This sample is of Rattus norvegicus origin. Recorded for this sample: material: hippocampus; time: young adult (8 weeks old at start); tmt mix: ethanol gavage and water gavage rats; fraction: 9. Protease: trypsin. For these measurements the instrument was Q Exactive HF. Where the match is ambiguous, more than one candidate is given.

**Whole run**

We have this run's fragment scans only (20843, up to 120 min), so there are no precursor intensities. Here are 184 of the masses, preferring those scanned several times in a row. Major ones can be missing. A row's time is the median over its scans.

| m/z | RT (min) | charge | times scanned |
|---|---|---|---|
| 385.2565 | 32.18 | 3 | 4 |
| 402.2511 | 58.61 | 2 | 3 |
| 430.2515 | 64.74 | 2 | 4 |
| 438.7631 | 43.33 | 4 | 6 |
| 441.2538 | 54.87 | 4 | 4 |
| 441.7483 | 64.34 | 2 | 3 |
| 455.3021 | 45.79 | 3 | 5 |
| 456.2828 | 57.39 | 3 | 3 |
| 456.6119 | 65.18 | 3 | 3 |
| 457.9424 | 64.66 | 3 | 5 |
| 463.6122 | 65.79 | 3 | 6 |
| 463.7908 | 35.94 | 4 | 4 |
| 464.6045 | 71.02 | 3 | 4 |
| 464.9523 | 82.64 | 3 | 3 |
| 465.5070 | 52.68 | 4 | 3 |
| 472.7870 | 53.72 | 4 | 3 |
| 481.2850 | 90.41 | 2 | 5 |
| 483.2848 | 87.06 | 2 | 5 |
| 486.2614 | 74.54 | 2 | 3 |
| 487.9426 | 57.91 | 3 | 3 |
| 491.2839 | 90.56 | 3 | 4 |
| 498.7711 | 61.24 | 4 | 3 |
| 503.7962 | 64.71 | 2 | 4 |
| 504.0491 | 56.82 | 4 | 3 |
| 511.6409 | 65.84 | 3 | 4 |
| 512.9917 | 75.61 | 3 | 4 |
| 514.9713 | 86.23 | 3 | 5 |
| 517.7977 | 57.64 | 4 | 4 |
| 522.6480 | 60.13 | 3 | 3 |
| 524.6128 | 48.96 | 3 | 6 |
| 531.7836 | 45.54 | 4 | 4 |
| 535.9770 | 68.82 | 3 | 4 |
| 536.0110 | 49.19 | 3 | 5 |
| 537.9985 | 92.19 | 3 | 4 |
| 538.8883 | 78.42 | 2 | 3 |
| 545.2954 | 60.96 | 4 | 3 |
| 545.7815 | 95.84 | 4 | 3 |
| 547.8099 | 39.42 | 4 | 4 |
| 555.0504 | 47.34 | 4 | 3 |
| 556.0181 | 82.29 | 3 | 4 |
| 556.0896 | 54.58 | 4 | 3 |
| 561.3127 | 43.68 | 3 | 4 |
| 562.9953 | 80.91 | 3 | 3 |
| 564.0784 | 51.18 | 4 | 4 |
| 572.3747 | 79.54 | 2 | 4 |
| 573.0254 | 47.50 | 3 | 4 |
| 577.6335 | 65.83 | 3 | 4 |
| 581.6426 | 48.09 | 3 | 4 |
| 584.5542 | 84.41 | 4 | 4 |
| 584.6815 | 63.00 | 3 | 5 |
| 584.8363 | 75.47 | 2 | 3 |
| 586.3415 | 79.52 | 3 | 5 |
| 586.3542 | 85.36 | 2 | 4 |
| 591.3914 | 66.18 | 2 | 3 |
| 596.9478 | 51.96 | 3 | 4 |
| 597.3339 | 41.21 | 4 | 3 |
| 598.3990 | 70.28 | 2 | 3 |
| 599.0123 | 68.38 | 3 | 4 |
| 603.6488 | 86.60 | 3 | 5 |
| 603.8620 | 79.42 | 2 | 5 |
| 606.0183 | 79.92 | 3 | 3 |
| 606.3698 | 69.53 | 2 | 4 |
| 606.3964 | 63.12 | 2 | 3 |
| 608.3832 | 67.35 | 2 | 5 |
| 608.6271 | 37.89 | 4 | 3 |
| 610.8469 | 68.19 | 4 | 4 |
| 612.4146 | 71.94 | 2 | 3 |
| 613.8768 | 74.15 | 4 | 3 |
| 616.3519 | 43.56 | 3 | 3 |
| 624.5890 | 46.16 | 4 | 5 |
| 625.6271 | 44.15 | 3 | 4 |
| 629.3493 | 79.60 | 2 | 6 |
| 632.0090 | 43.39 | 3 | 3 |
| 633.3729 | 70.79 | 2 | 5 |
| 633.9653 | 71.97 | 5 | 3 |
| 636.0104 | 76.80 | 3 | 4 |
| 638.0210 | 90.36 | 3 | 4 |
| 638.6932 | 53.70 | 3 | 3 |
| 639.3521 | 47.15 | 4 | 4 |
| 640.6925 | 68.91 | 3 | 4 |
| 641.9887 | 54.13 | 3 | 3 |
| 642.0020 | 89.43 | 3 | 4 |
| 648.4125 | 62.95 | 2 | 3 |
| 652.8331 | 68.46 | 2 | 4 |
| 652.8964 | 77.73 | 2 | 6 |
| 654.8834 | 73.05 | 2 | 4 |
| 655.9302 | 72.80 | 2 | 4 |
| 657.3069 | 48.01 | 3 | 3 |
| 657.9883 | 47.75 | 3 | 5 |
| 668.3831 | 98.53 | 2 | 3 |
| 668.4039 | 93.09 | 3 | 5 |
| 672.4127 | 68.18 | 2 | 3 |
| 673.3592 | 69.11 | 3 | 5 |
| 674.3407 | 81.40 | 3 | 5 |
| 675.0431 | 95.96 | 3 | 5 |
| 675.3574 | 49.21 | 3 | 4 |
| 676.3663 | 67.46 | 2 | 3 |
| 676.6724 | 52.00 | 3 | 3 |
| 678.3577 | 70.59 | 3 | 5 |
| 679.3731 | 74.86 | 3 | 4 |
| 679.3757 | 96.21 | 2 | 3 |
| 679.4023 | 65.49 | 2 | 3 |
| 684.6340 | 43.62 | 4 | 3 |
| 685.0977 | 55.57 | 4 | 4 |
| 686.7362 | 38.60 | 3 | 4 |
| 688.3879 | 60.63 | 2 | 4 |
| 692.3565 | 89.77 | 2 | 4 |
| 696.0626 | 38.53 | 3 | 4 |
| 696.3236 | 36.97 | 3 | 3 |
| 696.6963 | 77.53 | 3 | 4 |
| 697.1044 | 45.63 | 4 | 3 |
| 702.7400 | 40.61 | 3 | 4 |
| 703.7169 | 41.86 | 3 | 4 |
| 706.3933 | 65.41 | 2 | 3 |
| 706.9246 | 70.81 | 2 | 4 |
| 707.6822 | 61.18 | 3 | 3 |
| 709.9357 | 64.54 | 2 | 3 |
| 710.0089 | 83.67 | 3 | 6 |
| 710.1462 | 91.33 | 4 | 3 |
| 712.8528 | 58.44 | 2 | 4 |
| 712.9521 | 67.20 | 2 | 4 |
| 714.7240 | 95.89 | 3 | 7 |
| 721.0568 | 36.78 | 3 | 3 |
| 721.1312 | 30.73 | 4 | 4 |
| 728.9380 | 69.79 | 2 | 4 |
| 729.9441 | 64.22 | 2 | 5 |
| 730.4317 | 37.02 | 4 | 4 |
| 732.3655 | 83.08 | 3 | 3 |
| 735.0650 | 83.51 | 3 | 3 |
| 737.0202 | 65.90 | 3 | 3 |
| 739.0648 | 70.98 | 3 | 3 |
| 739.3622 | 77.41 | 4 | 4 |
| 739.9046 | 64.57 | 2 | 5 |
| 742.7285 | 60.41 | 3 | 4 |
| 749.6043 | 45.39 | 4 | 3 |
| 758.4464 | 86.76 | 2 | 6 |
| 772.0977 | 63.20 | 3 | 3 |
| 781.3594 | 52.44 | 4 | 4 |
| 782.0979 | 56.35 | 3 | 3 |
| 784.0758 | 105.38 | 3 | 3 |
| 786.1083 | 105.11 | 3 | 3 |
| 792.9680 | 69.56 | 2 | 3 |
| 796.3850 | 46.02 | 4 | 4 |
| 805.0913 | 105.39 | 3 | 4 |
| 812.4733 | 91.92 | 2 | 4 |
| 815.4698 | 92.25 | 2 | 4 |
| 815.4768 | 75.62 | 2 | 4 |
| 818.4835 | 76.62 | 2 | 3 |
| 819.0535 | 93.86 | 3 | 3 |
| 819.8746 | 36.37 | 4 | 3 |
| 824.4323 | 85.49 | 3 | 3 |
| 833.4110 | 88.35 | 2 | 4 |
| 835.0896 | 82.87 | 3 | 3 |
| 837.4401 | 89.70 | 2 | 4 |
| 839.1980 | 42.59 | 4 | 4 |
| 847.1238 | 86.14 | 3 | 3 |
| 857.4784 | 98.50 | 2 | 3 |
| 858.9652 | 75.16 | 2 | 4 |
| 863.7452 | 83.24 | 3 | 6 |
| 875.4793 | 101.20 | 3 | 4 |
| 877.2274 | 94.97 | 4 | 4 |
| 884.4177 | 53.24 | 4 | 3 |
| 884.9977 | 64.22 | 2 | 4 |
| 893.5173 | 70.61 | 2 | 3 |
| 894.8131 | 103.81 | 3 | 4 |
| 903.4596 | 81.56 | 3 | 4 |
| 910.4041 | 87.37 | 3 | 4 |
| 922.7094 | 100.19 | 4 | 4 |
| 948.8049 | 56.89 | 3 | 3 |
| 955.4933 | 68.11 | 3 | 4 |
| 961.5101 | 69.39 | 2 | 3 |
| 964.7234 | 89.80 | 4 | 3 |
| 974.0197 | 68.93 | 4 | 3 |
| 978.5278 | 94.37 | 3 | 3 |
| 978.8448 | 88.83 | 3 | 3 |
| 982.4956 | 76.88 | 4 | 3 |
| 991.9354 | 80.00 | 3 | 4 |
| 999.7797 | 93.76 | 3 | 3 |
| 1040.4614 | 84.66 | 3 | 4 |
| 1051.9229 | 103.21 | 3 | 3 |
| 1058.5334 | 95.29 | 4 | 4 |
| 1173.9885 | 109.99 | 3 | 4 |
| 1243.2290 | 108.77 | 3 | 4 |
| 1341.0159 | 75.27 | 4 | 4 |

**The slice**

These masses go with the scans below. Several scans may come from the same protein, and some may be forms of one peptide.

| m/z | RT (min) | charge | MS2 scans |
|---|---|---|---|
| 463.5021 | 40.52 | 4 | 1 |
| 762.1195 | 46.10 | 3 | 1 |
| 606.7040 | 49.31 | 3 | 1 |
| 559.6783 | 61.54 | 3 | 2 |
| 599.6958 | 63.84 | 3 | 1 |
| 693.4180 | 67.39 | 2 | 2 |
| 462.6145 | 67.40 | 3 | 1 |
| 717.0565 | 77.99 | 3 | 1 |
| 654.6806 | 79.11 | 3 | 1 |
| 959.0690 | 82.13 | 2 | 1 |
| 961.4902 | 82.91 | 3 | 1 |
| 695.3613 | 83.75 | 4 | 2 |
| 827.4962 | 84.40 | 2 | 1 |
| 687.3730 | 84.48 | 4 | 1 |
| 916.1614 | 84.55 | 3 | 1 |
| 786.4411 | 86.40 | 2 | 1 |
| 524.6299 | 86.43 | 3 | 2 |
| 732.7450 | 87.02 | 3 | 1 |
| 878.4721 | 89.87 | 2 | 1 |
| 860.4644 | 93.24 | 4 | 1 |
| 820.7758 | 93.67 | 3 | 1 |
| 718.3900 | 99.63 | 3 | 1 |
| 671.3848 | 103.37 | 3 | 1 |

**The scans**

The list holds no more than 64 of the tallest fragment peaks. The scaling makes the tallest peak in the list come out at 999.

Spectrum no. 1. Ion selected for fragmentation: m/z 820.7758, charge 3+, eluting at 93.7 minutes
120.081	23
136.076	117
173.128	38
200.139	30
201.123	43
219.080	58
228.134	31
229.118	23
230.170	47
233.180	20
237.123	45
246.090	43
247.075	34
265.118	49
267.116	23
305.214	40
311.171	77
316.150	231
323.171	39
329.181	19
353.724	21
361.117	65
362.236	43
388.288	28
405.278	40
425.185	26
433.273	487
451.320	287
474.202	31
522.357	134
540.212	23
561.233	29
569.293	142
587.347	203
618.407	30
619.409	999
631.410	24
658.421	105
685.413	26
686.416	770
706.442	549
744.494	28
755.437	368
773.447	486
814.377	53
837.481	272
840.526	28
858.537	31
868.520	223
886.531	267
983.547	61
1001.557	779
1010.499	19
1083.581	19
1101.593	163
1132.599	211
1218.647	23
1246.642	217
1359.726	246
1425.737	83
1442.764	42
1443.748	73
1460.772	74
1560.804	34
Annotated peaks: 136.076 = Imm-Y; 173.128 = SI-CO internal; 200.139 = NI-CO internal; 201.123 = SI internal; 219.080 = MS internal; 228.134 = NI internal; 229.118 = ID internal; 237.123 = TY-CO internal; 246.090 = MN internal; 247.075 = DM internal; 265.118 = TY internal; 305.214 = tag ion; 311.171 = NIT-H2O internal; 316.150 = SID internal; 329.181 = NIT internal; 353.724 = y4++; 361.117 = DMN internal; 362.236 = b1; 405.278 = a2; 433.273 = b2; 451.320 = y1; 474.202 = IDMN internal; 522.357 = y2; 569.293 = PGVSID internal; 587.347 = b4; 619.409 = y3; 658.421 = a5; 686.416 = b5; 706.442 = y4; 755.437 = b6-H2O; 773.447 = b6; 837.481 = y5; 858.537 = a7; 868.520 = b7-H2O; 886.531 = b7; 983.547 = b8-H2O; 1001.557 = b8; 1083.581 = y7-H2O; 1101.593 = y7; 1132.599 = b9; 1218.647 = a10; 1246.642 = b10; 1359.726 = b11; 1442.764 = b12-H2O; 1443.748 = b12-NH3; 1460.772 = b12
Peptide candidates: {"[+304.2071]-GAPGVSIDMNITYMSPAK[+304.2071]": "99%"}
From: Acyl-coenzyme A thioesterase 13 (Acot13, A6KLF5)

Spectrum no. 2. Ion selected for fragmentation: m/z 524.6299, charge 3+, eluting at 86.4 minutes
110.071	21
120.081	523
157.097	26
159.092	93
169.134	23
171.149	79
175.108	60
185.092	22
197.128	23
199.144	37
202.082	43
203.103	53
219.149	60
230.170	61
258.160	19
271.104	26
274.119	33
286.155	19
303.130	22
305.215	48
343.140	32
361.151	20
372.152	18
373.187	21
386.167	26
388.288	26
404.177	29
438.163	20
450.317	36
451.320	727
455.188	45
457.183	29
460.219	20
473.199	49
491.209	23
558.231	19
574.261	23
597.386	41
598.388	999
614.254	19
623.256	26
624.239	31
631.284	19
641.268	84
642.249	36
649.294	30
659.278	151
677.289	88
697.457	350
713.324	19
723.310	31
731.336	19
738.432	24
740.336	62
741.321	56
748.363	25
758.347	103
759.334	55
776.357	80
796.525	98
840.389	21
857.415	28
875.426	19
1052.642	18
Annotated peaks: 120.081 = Imm-F; 159.092 = Imm-W; 171.149 = VV-CO internal; 175.108 = a2; 185.092 = b2-H2O; 199.144 = VV internal; 202.082 = NS internal; 203.103 = b2; 258.160 = WV-CO internal; 274.119 = SW internal; 286.155 = WV internal; 303.130 = TNS internal; 305.215 = tag ion; 343.140 = SSW-H2O internal; 361.151 = SSW internal; 373.187 = SWV internal; 386.167 = b4-H2O; 404.177 = b4; 451.320 = y1; 460.219 = SSWV internal; 473.199 = b5-H2O; 491.209 = b5; 598.388 = y2; 649.294 = a6; 659.278 = b6-H2O; 677.289 = b6; 697.457 = y3; 748.363 = a7; 758.347 = b7-H2O; 759.334 = b7-NH3; 776.357 = b7; 796.525 = y4; 857.415 = b8-H2O; 875.426 = b8
Peptide candidates: {"TTNSSWVVVFK[+304.2071]": "99%"}
From: Phosphatidylinositol-binding clathrin assembly protein (Picalm, O55012)

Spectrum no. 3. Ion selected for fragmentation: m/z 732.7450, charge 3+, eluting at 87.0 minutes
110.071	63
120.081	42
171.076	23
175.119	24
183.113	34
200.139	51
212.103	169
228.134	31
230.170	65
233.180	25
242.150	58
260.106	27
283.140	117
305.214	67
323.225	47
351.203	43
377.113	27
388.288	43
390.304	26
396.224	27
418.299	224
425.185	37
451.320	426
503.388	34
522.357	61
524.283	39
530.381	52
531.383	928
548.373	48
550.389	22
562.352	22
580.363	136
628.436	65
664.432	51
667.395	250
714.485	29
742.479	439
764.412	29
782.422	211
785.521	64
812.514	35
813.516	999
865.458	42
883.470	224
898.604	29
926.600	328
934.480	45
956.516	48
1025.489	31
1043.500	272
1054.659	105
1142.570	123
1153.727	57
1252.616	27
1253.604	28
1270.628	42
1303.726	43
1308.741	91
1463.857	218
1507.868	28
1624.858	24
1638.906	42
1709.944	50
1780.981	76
Annotated peaks: 200.139 = QV-CO internal; 212.103 = PN internal; 228.134 = QV internal; 242.150 = IQ internal; 260.106 = VC[+57.0215] internal; 283.140 = PNA internal; 305.214 = tag ion; 377.113 = C[+57.0215]TD internal; 390.304 = a1; 396.224 = IPNA internal; 418.299 = b1; 451.320 = y1; 503.388 = a2; 524.283 = PNAIQ internal; 531.383 = b2; 562.352 = y2-H2O; 580.363 = y2; 628.436 = b3; 667.395 = y3; 714.485 = a4; 742.479 = b4; 764.412 = y4-H2O; 782.422 = y4; 785.521 = a5; 813.516 = b5; 865.458 = y5-H2O; 883.470 = y5; 898.604 = a6; 926.600 = b6; 1025.489 = y6-H2O; 1043.500 = y6; 1054.659 = b7; 1142.570 = y7; 1153.727 = b8; 1252.616 = y8-H2O; 1253.604 = y8-NH3; 1270.628 = y8
Peptide candidates: {"[+304.2071]-LIPNAIQVC[+57.0215]TDSEK[+304.2071]": "99%"}
From: GRAM domain containing 1B (Gramd1b, A0ABK0LIC7)

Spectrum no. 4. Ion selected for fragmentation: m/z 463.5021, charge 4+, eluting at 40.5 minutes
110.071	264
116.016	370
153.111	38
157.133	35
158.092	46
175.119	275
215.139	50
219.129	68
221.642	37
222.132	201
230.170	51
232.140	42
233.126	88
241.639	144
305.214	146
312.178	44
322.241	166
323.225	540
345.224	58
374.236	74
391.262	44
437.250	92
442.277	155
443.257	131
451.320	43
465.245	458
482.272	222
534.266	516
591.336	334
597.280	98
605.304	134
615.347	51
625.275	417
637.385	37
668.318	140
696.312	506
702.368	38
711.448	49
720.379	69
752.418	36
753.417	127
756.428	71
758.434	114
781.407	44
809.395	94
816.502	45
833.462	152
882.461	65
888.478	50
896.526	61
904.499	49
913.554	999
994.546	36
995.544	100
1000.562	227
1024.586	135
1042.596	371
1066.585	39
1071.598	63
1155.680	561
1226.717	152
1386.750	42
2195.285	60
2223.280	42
Annotated peaks: none
Peptide candidates: unassigned

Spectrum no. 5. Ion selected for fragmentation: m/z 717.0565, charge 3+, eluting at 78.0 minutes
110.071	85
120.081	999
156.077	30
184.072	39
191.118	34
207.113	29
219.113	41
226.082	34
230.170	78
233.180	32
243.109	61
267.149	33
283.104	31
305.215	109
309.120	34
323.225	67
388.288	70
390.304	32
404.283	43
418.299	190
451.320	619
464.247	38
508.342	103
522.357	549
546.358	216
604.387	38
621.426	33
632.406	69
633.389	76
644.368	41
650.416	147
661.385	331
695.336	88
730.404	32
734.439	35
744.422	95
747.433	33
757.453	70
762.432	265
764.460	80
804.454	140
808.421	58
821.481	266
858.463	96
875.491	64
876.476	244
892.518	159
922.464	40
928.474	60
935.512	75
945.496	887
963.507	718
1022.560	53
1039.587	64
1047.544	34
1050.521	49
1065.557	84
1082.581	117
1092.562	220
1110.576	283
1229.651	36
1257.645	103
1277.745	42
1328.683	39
Annotated peaks: 120.081 = Imm-F; 191.118 = FA-CO internal; 219.113 = FA internal; 243.109 = NQ internal; 305.215 = tag ion; 390.304 = a1; 418.299 = b1; 451.320 = y1; 522.357 = y2; 546.358 = b2; 632.406 = y3-H2O; 633.389 = a3; 650.416 = y3; 661.385 = b3; 734.439 = a4; 744.422 = b4-H2O; 747.433 = y4-NH3; 762.432 = b4; 764.460 = y4; 804.454 = y5-NH3; 821.481 = y5; 858.463 = b5-H2O; 875.491 = y6-NH3; 876.476 = b5; 892.518 = y6; 935.512 = a6; 945.496 = b6-H2O; 963.507 = b6; 1022.560 = y7-NH3; 1039.587 = y7; 1082.581 = a7; 1092.562 = b7-H2O; 1110.576 = b7; 1229.651 = a8; 1257.645 = b8; 1328.683 = b9
Peptide candidates: {"[+304.2071]-LQDTNSFFAGNQAK[+304.2071]": "99%"}
From: Calcium/calmodulin-dependent protein kinase II inhibitor 2 (Camk2n2, Q9Z2N6)

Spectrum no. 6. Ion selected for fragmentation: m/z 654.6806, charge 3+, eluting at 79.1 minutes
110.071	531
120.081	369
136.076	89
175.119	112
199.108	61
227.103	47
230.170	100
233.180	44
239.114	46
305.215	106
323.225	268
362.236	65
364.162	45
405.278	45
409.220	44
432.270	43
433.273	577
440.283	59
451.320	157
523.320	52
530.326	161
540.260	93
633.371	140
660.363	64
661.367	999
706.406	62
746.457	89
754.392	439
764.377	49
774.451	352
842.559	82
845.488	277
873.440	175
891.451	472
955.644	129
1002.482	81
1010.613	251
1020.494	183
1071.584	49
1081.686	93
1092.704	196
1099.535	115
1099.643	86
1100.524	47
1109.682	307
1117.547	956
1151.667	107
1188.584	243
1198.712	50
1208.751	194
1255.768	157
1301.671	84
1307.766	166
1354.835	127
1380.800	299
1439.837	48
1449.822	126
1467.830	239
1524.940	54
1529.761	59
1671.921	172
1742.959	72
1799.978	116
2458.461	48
Annotated peaks: 110.071 = Imm-H; 120.081 = Imm-F; 175.119 = y1; 199.108 = PE-CO internal; 227.103 = PE internal; 239.114 = HT internal; 305.215 = tag ion; 362.236 = b1; 364.162 = PEH internal; 405.278 = a2; 409.220 = y3; 433.273 = b2; 530.326 = b3; 540.260 = y4; 633.371 = a4; 661.367 = b4; 746.457 = a5; 754.392 = y6; 774.451 = b5; 845.488 = b6; 873.440 = y7-H2O; 891.451 = y7; 1002.482 = y8-H2O; 1020.494 = y8; 1071.584 = b8; 1099.535 = y9-H2O; 1100.524 = y9-NH3; 1117.547 = y9; 1188.584 = y10; 1301.671 = y11; 1529.761 = y13
Peptide candidates: {"[+304.2071]-GAPMLAPEHTLMSFR": "99%"}
From: Glycerophosphodiester phosphodiesterase domain containing 5 (Gdpd5, A0A8I6GK08)

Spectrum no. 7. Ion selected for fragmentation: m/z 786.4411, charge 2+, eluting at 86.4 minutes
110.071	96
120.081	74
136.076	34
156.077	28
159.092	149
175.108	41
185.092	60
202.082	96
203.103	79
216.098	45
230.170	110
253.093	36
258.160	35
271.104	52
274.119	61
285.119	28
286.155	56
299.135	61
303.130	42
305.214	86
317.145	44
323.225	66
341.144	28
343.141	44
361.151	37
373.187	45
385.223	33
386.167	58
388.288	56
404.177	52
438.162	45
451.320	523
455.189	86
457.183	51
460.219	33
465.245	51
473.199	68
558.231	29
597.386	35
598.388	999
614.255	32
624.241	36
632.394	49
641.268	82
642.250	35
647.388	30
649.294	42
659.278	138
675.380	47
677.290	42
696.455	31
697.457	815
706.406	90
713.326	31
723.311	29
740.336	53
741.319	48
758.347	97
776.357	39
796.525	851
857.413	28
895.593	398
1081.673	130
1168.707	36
Same neutral mass as scan 2, in a different charge state and at about the same time. Recurring here: that scan's b2, b4, b6, b7, y1, y2, y3 and y4.
Annotated peaks: 120.081 = Imm-F; 159.092 = Imm-W; 175.108 = a2; 185.092 = b2-H2O; 202.082 = NS internal; 203.103 = b2; 216.098 = TN internal; 258.160 = WV-CO internal; 274.119 = SW internal; 285.119 = TNS-H2O internal; 286.155 = WV internal; 299.135 = b3-H2O; 303.130 = TNS internal; 305.214 = tag ion; 317.145 = b3; 343.141 = SSW-H2O internal; 361.151 = SSW internal; 373.187 = SWV internal; 385.223 = WVV internal; 386.167 = b4-H2O; 404.177 = b4; 451.320 = y1; 460.219 = SSWV internal; 473.199 = b5-H2O; 598.388 = y2; 649.294 = a6; 659.278 = b6-H2O; 677.290 = b6; 697.457 = y3; 758.347 = b7-H2O; 776.357 = b7; 796.525 = y4; 857.413 = b8-H2O; 895.593 = y5; 1081.673 = y6; 1168.707 = y7
Peptide candidates: {"TTNSSWVVVFK[+304.2071]": "99%"}
From: Phosphatidylinositol-binding clathrin assembly protein (Picalm, O55012)

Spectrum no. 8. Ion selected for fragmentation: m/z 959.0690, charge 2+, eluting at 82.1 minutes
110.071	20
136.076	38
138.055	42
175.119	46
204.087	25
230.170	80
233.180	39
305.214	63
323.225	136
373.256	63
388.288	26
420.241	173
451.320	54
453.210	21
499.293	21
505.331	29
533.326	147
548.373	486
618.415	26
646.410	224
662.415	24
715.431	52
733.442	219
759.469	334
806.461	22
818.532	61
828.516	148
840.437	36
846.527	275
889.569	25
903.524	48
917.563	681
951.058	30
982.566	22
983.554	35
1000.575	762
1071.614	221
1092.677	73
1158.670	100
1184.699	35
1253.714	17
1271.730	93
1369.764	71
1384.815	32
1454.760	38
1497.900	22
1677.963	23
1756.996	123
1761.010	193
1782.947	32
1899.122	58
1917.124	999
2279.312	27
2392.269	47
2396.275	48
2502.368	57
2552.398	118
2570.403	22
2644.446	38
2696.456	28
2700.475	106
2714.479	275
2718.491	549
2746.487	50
Annotated peaks: 305.214 = tag ion; 420.241 = b1; 451.320 = y1; 453.210 = PGSPN internal; 505.331 = a2; 533.326 = b2; 548.373 = y2; 618.415 = a3; 646.410 = b3; 662.415 = y3; 715.431 = b4-H2O; 733.442 = b4; 759.469 = y4; 818.532 = a5; 828.516 = b5-H2O; 846.527 = b5; 889.569 = a6; 903.524 = y6; 917.563 = b6; 982.566 = y7-H2O; 983.554 = y7-NH3; 1000.575 = y7; 1071.614 = y8; 1158.670 = b9; 1184.699 = y9; 1253.714 = y10-H2O; 1271.730 = y10; 1369.764 = b11; 1384.815 = y11; 1497.900 = y12; 1917.124 = parent
Peptide candidates: {"[+304.2071]-DIISLAPGSPNPK[+304.2071]": "99%"}
From: Kynurenine/alpha-aminoadipate aminotransferase, mitochondrial (Aadat, Q64602)

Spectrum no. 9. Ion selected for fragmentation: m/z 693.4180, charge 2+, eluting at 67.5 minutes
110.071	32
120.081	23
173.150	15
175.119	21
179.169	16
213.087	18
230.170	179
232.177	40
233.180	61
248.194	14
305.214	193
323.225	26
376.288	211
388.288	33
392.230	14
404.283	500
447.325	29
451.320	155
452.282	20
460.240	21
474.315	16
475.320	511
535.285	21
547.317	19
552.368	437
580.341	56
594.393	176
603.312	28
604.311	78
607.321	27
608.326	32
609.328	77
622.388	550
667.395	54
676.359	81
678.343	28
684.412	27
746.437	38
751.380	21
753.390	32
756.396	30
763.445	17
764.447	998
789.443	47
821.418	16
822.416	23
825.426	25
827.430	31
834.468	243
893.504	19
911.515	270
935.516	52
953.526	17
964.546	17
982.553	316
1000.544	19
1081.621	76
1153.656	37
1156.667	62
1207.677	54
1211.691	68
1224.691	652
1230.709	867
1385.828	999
Annotated peaks: 120.081 = Imm-F; 213.087 = PD internal; 305.214 = tag ion; 376.288 = a1; 404.283 = b1; 447.325 = a2; 451.320 = y1; 475.320 = b2; 552.368 = y2; 594.393 = a3; 622.388 = b3; 667.395 = y3; 684.412 = parent-H2O++; 746.437 = y4-H2O; 764.447 = y4; 834.468 = b5; 893.504 = y5-H2O; 911.515 = y5; 935.516 = b6; 964.546 = y6-H2O; 982.553 = y6; 1385.828 = parent
Peptide candidates: {"[+304.2071]-VAFPDTK[+304.2071]": "99%"}
From: Alpha/beta hydrolase domain-containing protein 17B (Abhd17b, Q6AY17) (or a close relative)

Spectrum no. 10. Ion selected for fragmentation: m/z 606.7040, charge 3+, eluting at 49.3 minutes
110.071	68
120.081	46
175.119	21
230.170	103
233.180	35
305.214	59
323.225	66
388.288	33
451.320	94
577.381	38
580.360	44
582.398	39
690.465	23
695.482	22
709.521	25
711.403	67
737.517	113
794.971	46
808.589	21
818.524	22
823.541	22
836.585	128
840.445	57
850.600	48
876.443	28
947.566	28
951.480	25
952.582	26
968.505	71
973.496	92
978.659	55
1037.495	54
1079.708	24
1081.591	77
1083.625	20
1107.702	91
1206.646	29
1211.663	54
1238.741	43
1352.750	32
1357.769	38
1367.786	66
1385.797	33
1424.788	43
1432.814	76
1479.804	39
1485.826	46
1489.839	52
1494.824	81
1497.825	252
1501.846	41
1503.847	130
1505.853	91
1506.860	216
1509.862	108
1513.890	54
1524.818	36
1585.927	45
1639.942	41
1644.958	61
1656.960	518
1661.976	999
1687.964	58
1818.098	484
Annotated peaks: 305.214 = tag ion; 451.320 = y1; 580.360 = y2; 709.521 = a1; 711.403 = y3; 737.517 = b1; 840.445 = y4; 850.600 = b2; 951.480 = y5-NH3; 968.505 = y5; 978.659 = b3; 1079.708 = a4; 1081.591 = y6; 1107.702 = b4; 1238.741 = b5; 1367.786 = b6; 1818.098 = parent
Peptide candidates: {"[+304.2071]-K[+304.2071]IQEMEK[+304.2071]": "99%"}
From: Spire-type actin nucleation factor 1 (Spire1, A0A0G2JZR0)

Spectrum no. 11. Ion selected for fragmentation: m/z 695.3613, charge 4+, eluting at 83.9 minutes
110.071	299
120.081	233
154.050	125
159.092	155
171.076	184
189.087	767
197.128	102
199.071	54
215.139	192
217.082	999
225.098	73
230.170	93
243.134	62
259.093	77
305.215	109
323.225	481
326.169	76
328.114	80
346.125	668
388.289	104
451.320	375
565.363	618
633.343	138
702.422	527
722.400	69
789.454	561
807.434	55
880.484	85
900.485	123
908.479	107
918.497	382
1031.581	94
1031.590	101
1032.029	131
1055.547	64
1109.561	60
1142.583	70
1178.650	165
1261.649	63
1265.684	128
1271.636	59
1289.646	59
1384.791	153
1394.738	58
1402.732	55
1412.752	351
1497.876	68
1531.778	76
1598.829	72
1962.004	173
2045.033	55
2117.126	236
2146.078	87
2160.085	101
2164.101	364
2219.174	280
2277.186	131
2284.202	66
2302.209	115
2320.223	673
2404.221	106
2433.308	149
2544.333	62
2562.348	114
Annotated peaks: 110.071 = Imm-H; 120.081 = Imm-F; 159.092 = Imm-W; 305.215 = tag ion; 451.320 = y1; 565.363 = y2; 633.343 = y8++; 702.422 = y3; 789.454 = y4; 900.485 = y5-H2O; 918.497 = y5; 1031.581 = y6; 1109.561 = b8; 1178.650 = y7; 1265.684 = y8; 1394.738 = y9-H2O; 1412.752 = y9; 1598.829 = y10
Peptide candidates: {"[+304.2071]-SEEITTGSAWFSFLESHNK[+304.2071]": "99%"}
From: Astrocytic phosphoprotein PEA-15 (Pea15, Q5U318)

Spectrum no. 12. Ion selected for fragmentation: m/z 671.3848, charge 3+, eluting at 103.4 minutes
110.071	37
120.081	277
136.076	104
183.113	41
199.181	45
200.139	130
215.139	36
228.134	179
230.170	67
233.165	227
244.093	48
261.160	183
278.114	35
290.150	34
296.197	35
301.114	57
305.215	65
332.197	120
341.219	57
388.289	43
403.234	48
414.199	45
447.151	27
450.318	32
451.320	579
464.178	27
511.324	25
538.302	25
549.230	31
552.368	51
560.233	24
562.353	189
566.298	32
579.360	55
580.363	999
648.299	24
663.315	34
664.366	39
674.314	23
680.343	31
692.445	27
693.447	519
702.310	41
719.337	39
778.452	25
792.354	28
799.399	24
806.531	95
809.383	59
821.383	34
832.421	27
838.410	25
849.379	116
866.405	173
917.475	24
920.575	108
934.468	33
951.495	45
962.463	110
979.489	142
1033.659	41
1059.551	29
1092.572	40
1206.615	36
Annotated peaks: 120.081 = Imm-F; 136.076 = Imm-Y; 200.139 = IN-CO internal; 228.134 = IN internal; 233.165 = a2; 244.093 = NE internal; 261.160 = b2; 278.114 = YN internal; 290.150 = FAA internal; 301.114 = NEG internal; 305.215 = tag ion; 332.197 = b3; 341.219 = IIN internal; 403.234 = b4; 414.199 = NEGI internal; 451.320 = y1; 464.178 = YNEG internal; 538.302 = a5; 562.353 = y2-H2O; 566.298 = b5; 580.363 = y2; 663.315 = b6-NH3; 680.343 = b6; 693.447 = y3; 792.354 = b7-NH3; 806.531 = y4; 809.383 = b7; 838.410 = a8; 849.379 = b8-NH3; 866.405 = b8; 920.575 = y5; 951.495 = a9; 962.463 = b9-NH3; 979.489 = b9; 1033.659 = y6; 1092.572 = b10; 1206.615 = b11
Peptide candidates: {"LFAAYNEGIINLLEK[+304.2071]": "99%"}
From: Phosphatidylinositol-binding clathrin assembly protein (Picalm, O55012)

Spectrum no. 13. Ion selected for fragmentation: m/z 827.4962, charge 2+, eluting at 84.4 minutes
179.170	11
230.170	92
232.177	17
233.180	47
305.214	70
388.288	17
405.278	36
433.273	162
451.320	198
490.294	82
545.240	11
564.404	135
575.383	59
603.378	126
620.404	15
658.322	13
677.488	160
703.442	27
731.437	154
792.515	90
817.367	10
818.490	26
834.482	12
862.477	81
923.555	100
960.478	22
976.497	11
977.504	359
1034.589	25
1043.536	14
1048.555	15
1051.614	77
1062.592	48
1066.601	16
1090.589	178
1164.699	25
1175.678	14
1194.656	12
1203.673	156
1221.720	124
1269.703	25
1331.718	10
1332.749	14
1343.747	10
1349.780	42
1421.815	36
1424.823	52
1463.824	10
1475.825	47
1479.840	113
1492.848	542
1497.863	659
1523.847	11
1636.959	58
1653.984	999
Annotated peaks: 305.214 = tag ion; 405.278 = a1; 433.273 = b1; 451.320 = y1; 490.294 = b2; 564.404 = y2; 575.383 = a3; 603.378 = b3; 677.488 = y3; 703.442 = a4; 731.437 = b4; 792.515 = y4; 818.490 = parent-H2O++; 834.482 = a5; 862.477 = b5; 923.555 = y5; 960.478 = b6-NH3; 977.504 = b6; 1034.589 = y6-NH3; 1051.614 = y6; 1062.592 = a7; 1090.589 = b7; 1164.699 = y7; 1175.678 = a8; 1203.673 = b8; 1221.720 = y8; 1653.984 = parent
Peptide candidates: {"[+304.2071]-QGLQMDILK[+304.2071]": "99%"}
From: Vesicular inhibitory amino acid transporter (Slc32a1, O35458)

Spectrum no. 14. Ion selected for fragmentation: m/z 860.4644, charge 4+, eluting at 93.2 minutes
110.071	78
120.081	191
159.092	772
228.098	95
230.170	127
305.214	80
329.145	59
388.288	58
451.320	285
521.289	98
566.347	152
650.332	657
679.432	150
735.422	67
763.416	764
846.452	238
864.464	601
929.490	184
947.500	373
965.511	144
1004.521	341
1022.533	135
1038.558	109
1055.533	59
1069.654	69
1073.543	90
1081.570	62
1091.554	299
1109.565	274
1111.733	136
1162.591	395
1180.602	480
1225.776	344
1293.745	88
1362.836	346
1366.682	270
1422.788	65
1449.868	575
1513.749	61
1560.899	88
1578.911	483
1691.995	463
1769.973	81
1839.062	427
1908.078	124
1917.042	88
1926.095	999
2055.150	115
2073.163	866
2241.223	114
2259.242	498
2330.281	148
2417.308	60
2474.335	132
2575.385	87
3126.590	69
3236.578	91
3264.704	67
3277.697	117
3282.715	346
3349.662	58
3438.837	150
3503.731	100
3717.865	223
Relative to scan 11, the neutral mass is about 660.41 Da heavier. Recurring here: scan 11's b8 and y1. Shifted by that mass: that scan's y2 to 1225.776 (y5 here), y3 to 1362.836 (y6 here), y4 to 1449.868 (y7 here), y5 to 1578.911 (y8 here), y6 to 1691.995 (y9 here).
Annotated peaks: 110.071 = Imm-H; 120.081 = Imm-F; 159.092 = Imm-W; 305.214 = tag ion; 451.320 = y1; 521.289 = b2; 566.347 = y2; 650.332 = b3; 679.432 = y3; 735.422 = a4; 763.416 = b4; 846.452 = b5-H2O; 864.464 = b5; 947.500 = b6-H2O; 965.511 = b6; 1004.521 = b7-H2O; 1022.533 = b7; 1081.570 = a8; 1091.554 = b8-H2O; 1109.565 = b8; 1111.733 = y4; 1162.591 = b9-H2O; 1180.602 = b9; 1225.776 = y5; 1362.836 = y6; 1366.682 = b10; 1449.868 = y7; 1513.749 = b11; 1560.899 = y8-H2O; 1578.911 = y8; 1691.995 = y9; 1839.062 = y10; 1908.078 = y11-H2O; 1926.095 = y11; 2055.150 = y12-H2O; 2073.163 = y12; 2241.223 = y13-H2O; 2259.242 = y13; 2330.281 = y14; 2417.308 = y15; 2474.335 = y16; 2575.385 = y17; 3438.837 = parent
Peptide candidates: {"[+304.2071]-SEEITTGSAWFSFLESHNK[+304.2071]LDK[+304.2071]": "99%"}
From: Astrocytic phosphoprotein PEA-15 (Pea15, Q5U318)

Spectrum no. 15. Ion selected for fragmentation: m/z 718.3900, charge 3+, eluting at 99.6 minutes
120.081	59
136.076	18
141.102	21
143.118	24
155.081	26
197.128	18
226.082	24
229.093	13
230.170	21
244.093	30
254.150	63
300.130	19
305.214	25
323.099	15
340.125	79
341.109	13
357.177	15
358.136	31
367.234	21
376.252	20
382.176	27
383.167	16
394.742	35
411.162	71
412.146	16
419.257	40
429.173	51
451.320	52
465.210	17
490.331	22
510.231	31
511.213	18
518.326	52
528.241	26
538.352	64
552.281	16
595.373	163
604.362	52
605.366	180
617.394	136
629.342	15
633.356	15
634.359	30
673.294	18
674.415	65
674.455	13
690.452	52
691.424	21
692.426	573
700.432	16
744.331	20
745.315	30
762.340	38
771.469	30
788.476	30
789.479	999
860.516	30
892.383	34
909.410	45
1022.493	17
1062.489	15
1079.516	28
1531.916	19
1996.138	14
Annotated peaks: 120.081 = Imm-F; 136.076 = Imm-Y; 155.081 = PG internal; 226.082 = b2-H2O; 229.093 = NN internal; 244.093 = b2; 300.130 = NNA internal; 305.214 = tag ion; 340.125 = b3-H2O; 341.109 = b3-NH3; 358.136 = b3; 382.176 = YAF internal; 411.162 = b4-H2O; 412.146 = b4-NH3; 429.173 = b4; 451.320 = y1; 510.231 = b5-H2O; 511.213 = b5-NH3; 528.241 = b5; 538.352 = y2; 595.373 = y3; 673.294 = b6-H2O; 674.415 = y4-H2O; 692.426 = y4; 744.331 = b7-H2O; 745.315 = b7-NH3; 762.340 = b7; 771.469 = y5-H2O; 789.479 = y5; 860.516 = y6; 892.383 = b8-NH3; 909.410 = b8; 1022.493 = b9; 1062.489 = b10-NH3; 1079.516 = b10
Peptide candidates: {"ENNAVYAFLGLTAPPGSK[+304.2071]": "99%"}
From: SH3 domain-binding glutamic acid-rich-like protein 1 (Sh3bgrl, A0A8I6GHH3)

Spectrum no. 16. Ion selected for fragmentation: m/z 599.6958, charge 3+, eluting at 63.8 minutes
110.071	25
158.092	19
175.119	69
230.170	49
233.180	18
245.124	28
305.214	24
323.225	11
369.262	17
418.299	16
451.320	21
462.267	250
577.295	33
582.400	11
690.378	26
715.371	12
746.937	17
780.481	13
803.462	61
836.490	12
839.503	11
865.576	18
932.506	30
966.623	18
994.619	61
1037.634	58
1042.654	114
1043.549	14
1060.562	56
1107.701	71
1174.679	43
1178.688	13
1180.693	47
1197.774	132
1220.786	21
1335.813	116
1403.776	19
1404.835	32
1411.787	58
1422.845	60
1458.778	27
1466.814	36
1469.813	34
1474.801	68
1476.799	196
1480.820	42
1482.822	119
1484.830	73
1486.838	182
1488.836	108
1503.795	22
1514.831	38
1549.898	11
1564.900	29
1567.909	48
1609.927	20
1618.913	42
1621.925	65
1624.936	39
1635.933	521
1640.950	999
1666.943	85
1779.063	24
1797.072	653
Annotated peaks: 158.092 = y1-NH3; 175.119 = y1; 245.124 = y2-NH3; 305.214 = tag ion; 369.262 = b1++; 462.267 = y4; 577.295 = y5; 690.378 = y6; 803.462 = y7; 865.576 = b2; 932.506 = y8; 966.623 = a3; 994.619 = b3; 1060.562 = y9; 1107.701 = b4; 1220.786 = b5; 1335.813 = b6; 1404.835 = b7-H2O; 1422.845 = b7; 1797.072 = parent
Peptide candidates: {"[+304.2071]-K[+304.2071]QELIDSISR": "99%"}
From: Protein Shroom2 (Shroom2, Q7TP36)

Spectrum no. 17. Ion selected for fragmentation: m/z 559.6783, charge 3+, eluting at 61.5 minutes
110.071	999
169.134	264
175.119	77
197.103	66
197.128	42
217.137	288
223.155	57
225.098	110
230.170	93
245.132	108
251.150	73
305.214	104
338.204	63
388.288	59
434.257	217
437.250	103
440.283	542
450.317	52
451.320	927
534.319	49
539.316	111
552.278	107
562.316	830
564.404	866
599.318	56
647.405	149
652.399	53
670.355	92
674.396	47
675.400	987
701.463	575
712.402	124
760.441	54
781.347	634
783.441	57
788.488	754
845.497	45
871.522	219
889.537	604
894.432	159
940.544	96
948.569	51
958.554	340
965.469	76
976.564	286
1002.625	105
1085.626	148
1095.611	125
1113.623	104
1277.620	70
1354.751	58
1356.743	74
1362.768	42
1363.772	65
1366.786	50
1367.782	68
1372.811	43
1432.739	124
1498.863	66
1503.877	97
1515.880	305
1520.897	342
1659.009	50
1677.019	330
Annotated peaks: 110.071 = Imm-H; 197.103 = SH-CO internal; 223.155 = HL-CO internal; 225.098 = SH internal; 251.150 = HL internal; 305.214 = tag ion; 434.257 = b1; 451.320 = y1; 534.319 = a2; 562.316 = b2; 564.404 = y2; 647.405 = a3; 675.400 = b3; 701.463 = y3; 788.488 = b4; 871.522 = b5-H2O; 889.537 = b5; 948.569 = a6; 958.554 = b6-H2O; 976.564 = b6; 1002.625 = y6; 1085.626 = a7; 1095.611 = b7-H2O; 1113.623 = b7; 1677.019 = parent
Peptide candidates: {"[+304.2071]-EQLLTSHLK[+304.2071]": "99%"}
From: Ro60, Y RNA binding protein (Ro60, A0ABK0LK12)

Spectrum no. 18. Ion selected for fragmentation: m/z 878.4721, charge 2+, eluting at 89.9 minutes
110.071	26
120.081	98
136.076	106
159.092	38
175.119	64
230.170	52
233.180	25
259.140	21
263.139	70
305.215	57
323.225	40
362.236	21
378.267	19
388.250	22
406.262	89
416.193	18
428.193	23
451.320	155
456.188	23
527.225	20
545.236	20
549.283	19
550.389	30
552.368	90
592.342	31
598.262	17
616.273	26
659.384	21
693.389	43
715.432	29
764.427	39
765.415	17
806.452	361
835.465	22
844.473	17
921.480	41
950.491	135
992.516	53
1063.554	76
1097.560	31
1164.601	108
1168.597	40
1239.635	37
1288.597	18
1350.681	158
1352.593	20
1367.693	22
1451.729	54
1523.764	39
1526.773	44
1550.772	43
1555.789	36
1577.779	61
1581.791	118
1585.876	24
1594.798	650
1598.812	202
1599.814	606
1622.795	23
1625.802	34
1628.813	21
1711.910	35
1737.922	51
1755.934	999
Annotated peaks: 120.081 = Imm-F; 159.092 = Imm-W; 175.119 = y1; 259.140 = y2-NH3; 305.215 = tag ion; 378.267 = a1; 406.262 = b1; 592.342 = b2; 659.384 = y6; 693.389 = b3; 764.427 = b4; 806.452 = y7; 835.465 = b5; 921.480 = y8; 950.491 = b6; 992.516 = y9; 1063.554 = y10; 1097.560 = b7; 1164.601 = y11; 1168.597 = b8; 1239.635 = b9; 1350.681 = y12; 1367.693 = b10; 1755.934 = parent
Peptide candidates: {"[+304.2071]-TWTAADFAAQITR": "99%"}
From: RT1 class I histocompatibility antigen, AA alpha chain (P16391)

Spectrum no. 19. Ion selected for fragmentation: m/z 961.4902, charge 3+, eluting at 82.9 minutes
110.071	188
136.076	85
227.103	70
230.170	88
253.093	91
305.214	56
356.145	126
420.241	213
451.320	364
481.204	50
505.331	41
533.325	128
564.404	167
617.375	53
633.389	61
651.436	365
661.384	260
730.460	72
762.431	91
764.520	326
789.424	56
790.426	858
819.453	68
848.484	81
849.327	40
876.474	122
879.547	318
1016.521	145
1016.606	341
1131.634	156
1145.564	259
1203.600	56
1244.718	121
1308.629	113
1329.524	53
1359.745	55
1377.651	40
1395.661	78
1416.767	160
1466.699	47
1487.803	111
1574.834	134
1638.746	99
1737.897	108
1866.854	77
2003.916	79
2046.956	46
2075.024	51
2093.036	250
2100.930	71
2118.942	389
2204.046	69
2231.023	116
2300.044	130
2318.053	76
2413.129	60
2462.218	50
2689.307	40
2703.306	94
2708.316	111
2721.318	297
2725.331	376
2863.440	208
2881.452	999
Annotated peaks: 110.071 = Imm-H; 136.076 = Imm-Y; 227.103 = EP internal; 253.093 = DH internal; 305.214 = tag ion; 356.145 = EPE internal; 420.241 = b1; 451.320 = y1; 481.204 = DLDH internal; 505.331 = a2; 533.325 = b2; 564.404 = y2; 633.389 = a3; 651.436 = y3; 661.384 = b3; 762.431 = a4; 764.520 = y4; 790.426 = b4; 879.547 = y5; 1016.521 = b6; 1016.606 = y6; 1131.634 = y7; 1145.564 = b7; 1244.718 = y8; 1308.629 = b8; 1359.745 = y9; 1377.651 = b9-H2O; 1395.661 = b9; 1416.767 = y10; 1466.699 = b10; 1487.803 = y11; 1574.834 = y12; 1638.746 = b12; 1737.897 = y13; 1866.854 = b14; 2003.916 = b15; 2075.024 = y16-H2O; 2093.036 = y16; 2100.930 = b16-H2O; 2118.942 = b16
Peptide candidates: {"[+304.2071]-DLQEPEEYSAGDLDHDLSIK[+304.2071]": "99%"}
From: Protein Shroom2 (Shroom2, Q7TP36)

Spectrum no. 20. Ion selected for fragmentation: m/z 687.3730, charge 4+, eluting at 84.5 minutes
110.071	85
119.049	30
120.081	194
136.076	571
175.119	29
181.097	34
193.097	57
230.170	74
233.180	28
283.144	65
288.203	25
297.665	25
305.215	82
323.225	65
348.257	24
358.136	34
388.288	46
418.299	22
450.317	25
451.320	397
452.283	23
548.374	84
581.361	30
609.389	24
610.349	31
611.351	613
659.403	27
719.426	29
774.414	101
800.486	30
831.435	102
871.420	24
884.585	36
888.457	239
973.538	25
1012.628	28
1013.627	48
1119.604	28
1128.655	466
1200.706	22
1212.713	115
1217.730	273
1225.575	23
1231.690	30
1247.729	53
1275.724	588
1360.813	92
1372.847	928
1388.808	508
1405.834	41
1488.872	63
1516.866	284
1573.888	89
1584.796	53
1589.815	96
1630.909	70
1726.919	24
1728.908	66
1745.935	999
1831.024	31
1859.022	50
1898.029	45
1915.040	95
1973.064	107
Annotated peaks: 120.081 = Imm-F; 136.076 = Imm-Y; 297.665 = y2-NH3++; 305.215 = tag ion; 358.136 = QGGD internal; 451.320 = y1; 452.283 = b1; 611.351 = y2; 774.414 = y3; 831.435 = y4; 884.585 = b2; 888.457 = y5; 1013.627 = b3; 1128.655 = b4; 1247.729 = a5; 1275.724 = b5; 1360.813 = a6; 1388.808 = b6; 1488.872 = a7; 1516.866 = b7; 1573.888 = b8; 1630.909 = b9; 1728.908 = b10-NH3; 1745.935 = b10; 1831.024 = a11; 1859.022 = b11; 1898.029 = b12-H2O; 1973.064 = b13
Peptide candidates: {"[+304.2071]-FK[+304.2071]EDFLQGGDIGGYC[+57.0215]K[+304.2071]": "99%"}
From: EGF domain-specific O-linked N-acetylglucosamine transferase (Eogt, Q5NDL0)

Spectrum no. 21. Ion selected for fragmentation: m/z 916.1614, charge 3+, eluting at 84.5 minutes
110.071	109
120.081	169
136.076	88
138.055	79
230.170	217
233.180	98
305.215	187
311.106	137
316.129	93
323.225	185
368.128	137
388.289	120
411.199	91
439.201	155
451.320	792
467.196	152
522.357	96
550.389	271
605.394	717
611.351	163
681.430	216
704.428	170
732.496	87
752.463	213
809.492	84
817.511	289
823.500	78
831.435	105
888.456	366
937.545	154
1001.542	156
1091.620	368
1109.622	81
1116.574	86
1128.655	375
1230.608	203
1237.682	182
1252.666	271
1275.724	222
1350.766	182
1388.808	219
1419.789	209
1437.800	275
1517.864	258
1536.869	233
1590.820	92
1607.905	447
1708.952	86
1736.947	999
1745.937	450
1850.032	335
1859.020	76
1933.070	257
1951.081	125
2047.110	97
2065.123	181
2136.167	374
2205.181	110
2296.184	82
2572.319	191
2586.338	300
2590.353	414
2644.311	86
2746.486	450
Same neutral mass as scan 20, at another charge and at about the same time. The peaks in common include scan 20's b5, b6, b10, b11, y1, y2, y4 and y5.
Annotated peaks: 120.081 = Imm-F; 136.076 = Imm-Y; 305.215 = tag ion; 451.320 = y1; 611.351 = y2; 831.435 = y4; 888.456 = y5; 1001.542 = y6; 1116.574 = y7; 1128.655 = b4; 1230.608 = y9; 1275.724 = b5; 1388.808 = b6; 1745.937 = b10; 1859.020 = b11; 2746.486 = parent
Peptide candidates: {"[+304.2071]-FK[+304.2071]EDFLQGGDIGGYC[+57.0215]K[+304.2071]": "99%"}
From: EGF domain-specific O-linked N-acetylglucosamine transferase (Eogt, Q5NDL0)

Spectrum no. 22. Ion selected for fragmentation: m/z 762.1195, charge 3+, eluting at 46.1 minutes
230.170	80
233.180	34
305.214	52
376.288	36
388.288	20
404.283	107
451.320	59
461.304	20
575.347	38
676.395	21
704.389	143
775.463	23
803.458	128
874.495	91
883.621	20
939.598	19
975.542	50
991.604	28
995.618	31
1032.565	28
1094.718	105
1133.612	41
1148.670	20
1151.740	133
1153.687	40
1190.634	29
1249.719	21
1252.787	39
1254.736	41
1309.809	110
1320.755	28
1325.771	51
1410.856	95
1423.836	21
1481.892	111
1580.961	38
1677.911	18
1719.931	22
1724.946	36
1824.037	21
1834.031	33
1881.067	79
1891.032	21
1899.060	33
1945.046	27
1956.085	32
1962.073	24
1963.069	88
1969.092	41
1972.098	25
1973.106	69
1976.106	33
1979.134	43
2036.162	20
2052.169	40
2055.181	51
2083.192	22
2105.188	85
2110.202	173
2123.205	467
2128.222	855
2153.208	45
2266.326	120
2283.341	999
Annotated peaks: 305.214 = tag ion; 376.288 = a1; 404.283 = b1; 451.320 = y1; 461.304 = b2; 575.347 = b3; 676.395 = a4; 704.389 = b4; 775.463 = a5; 803.458 = b5; 874.495 = b6; 883.621 = y2; 975.542 = b7; 1032.565 = b8; 1094.718 = y4; 1133.612 = b9; 1151.740 = y5; 1190.634 = b10; 1252.787 = y6; 1309.809 = y7; 1410.856 = y8; 1481.892 = y9; 1580.961 = y10; 1824.037 = y12; 1834.031 = b13; 1881.067 = y13
Peptide candidates: {"[+304.2071]-VGNEVATGTGPNK[+304.2071]K[+304.2071]": "99%"}
From: Double-stranded RNA-binding protein Staufen homolog 2 (Stau2, Q68SB1)

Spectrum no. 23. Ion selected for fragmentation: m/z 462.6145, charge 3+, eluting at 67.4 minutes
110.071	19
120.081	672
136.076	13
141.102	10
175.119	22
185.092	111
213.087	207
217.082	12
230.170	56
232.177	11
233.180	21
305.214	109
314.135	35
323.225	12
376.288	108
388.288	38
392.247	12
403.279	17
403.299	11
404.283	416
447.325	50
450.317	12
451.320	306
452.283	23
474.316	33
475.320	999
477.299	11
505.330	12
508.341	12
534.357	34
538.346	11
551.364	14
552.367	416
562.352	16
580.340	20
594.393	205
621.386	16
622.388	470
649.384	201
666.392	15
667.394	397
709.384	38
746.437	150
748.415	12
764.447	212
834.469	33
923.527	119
Same neutral mass as scan 9, at another charge and at about the same time. Shared peaks include that scan's b1, b2, b3, b5, y1, y2, y3 and y4.
Annotated peaks: 120.081 = Imm-F; 185.092 = PD-CO internal; 213.087 = PD internal; 217.082 = DT internal; 305.214 = tag ion; 314.135 = PDT internal; 376.288 = a1; 404.283 = b1; 447.325 = a2; 451.320 = y1; 475.320 = b2; 534.357 = y2-H2O; 552.367 = y2; 594.393 = a3; 622.388 = b3; 649.384 = y3-H2O; 667.394 = y3; 746.437 = y4-H2O; 764.447 = y4; 834.469 = b5
Peptide candidates: {"[+304.2071]-VAFPDTK[+304.2071]": "99%"}
From: Alpha/beta hydrolase domain-containing protein 17B (Abhd17b, Q6AY17) (or a close relative)

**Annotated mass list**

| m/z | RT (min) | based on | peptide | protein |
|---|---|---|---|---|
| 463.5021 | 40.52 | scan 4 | no label | - |
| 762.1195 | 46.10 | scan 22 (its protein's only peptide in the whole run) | [+304.2071]-VGNEVATGTGPNK[+304.2071]K[+304.2071] | Stau2 (rests on one peptide) |
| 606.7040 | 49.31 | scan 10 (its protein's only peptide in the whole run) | [+304.2071]-K[+304.2071]IQEMEK[+304.2071] | Spire1 (rests on one peptide) |
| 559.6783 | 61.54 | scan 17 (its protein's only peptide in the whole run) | [+304.2071]-EQLLTSHLK[+304.2071] | Ro60 (rests on one peptide) |
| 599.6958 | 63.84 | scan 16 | [+304.2071]-K[+304.2071]QELIDSISR | Shroom2 |
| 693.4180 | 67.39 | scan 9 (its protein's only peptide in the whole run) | [+304.2071]-VAFPDTK[+304.2071] | Abhd17b (or a close relative) (rests on one peptide) |
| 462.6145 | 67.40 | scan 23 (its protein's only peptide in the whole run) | [+304.2071]-VAFPDTK[+304.2071] | Abhd17b (or a close relative) (rests on one peptide) |
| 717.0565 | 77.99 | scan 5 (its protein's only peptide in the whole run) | [+304.2071]-LQDTNSFFAGNQAK[+304.2071] | Camk2n2 (rests on one peptide) |
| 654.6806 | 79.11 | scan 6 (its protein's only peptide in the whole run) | [+304.2071]-GAPMLAPEHTLMSFR | Gdpd5 (rests on one peptide) |
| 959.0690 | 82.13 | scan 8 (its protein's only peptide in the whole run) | [+304.2071]-DIISLAPGSPNPK[+304.2071] | Aadat (rests on one peptide) |
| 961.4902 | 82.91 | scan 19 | [+304.2071]-DLQEPEEYSAGDLDHDLSIK[+304.2071] | Shroom2 |
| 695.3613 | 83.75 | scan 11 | [+304.2071]-SEEITTGSAWFSFLESHNK[+304.2071] | Pea15 |
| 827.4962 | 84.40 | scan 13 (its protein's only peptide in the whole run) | [+304.2071]-QGLQMDILK[+304.2071] | Slc32a1 (rests on one peptide) |
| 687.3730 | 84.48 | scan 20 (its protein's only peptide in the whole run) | [+304.2071]-FK[+304.2071]EDFLQGGDIGGYC[+57.0215]K[+304.2071] | Eogt (rests on one peptide) |
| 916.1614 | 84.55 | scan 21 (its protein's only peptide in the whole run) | [+304.2071]-FK[+304.2071]EDFLQGGDIGGYC[+57.0215]K[+304.2071] | Eogt (rests on one peptide) |
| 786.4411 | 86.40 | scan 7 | TTNSSWVVVFK[+304.2071] | Picalm |
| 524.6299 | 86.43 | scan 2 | TTNSSWVVVFK[+304.2071] | Picalm |
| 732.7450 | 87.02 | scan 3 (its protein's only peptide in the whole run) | [+304.2071]-LIPNAIQVC[+57.0215]TDSEK[+304.2071] | Gramd1b (rests on one peptide) |
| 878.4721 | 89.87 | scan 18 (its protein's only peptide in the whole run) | [+304.2071]-TWTAADFAAQITR | RT1 class I histocompatibility antigen, AA alpha chain (P16391) (rests on one peptide) |
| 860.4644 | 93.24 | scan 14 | [+304.2071]-SEEITTGSAWFSFLESHNK[+304.2071]LDK[+304.2071] | Pea15 |
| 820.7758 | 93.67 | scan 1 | [+304.2071]-GAPGVSIDMNITYMSPAK[+304.2071] | Acot13 |
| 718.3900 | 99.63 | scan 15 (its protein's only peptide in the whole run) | ENNAVYAFLGLTAPPGSK[+304.2071] | Sh3bgrl (rests on one peptide) |
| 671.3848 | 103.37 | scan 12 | LFAAYNEGIINLLEK[+304.2071] | Picalm |

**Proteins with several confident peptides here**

- Scans 2, 7 and 12: 2 peptides of Phosphatidylinositol-binding clathrin assembly protein (Picalm, O55012). These scans cover residues 67-77 and 207-221 of its 640 residues.
- Scans 11 and 14: 2 peptides of Astrocytic phosphoprotein PEA-15 (Pea15, Q5U318). These scans cover residues 36-57 of its 130 residues.
- Scans 16 and 19: 2 peptides of Protein Shroom2 (Shroom2, Q7TP36). These scans cover residues 1224-1253 of its 1423 residues.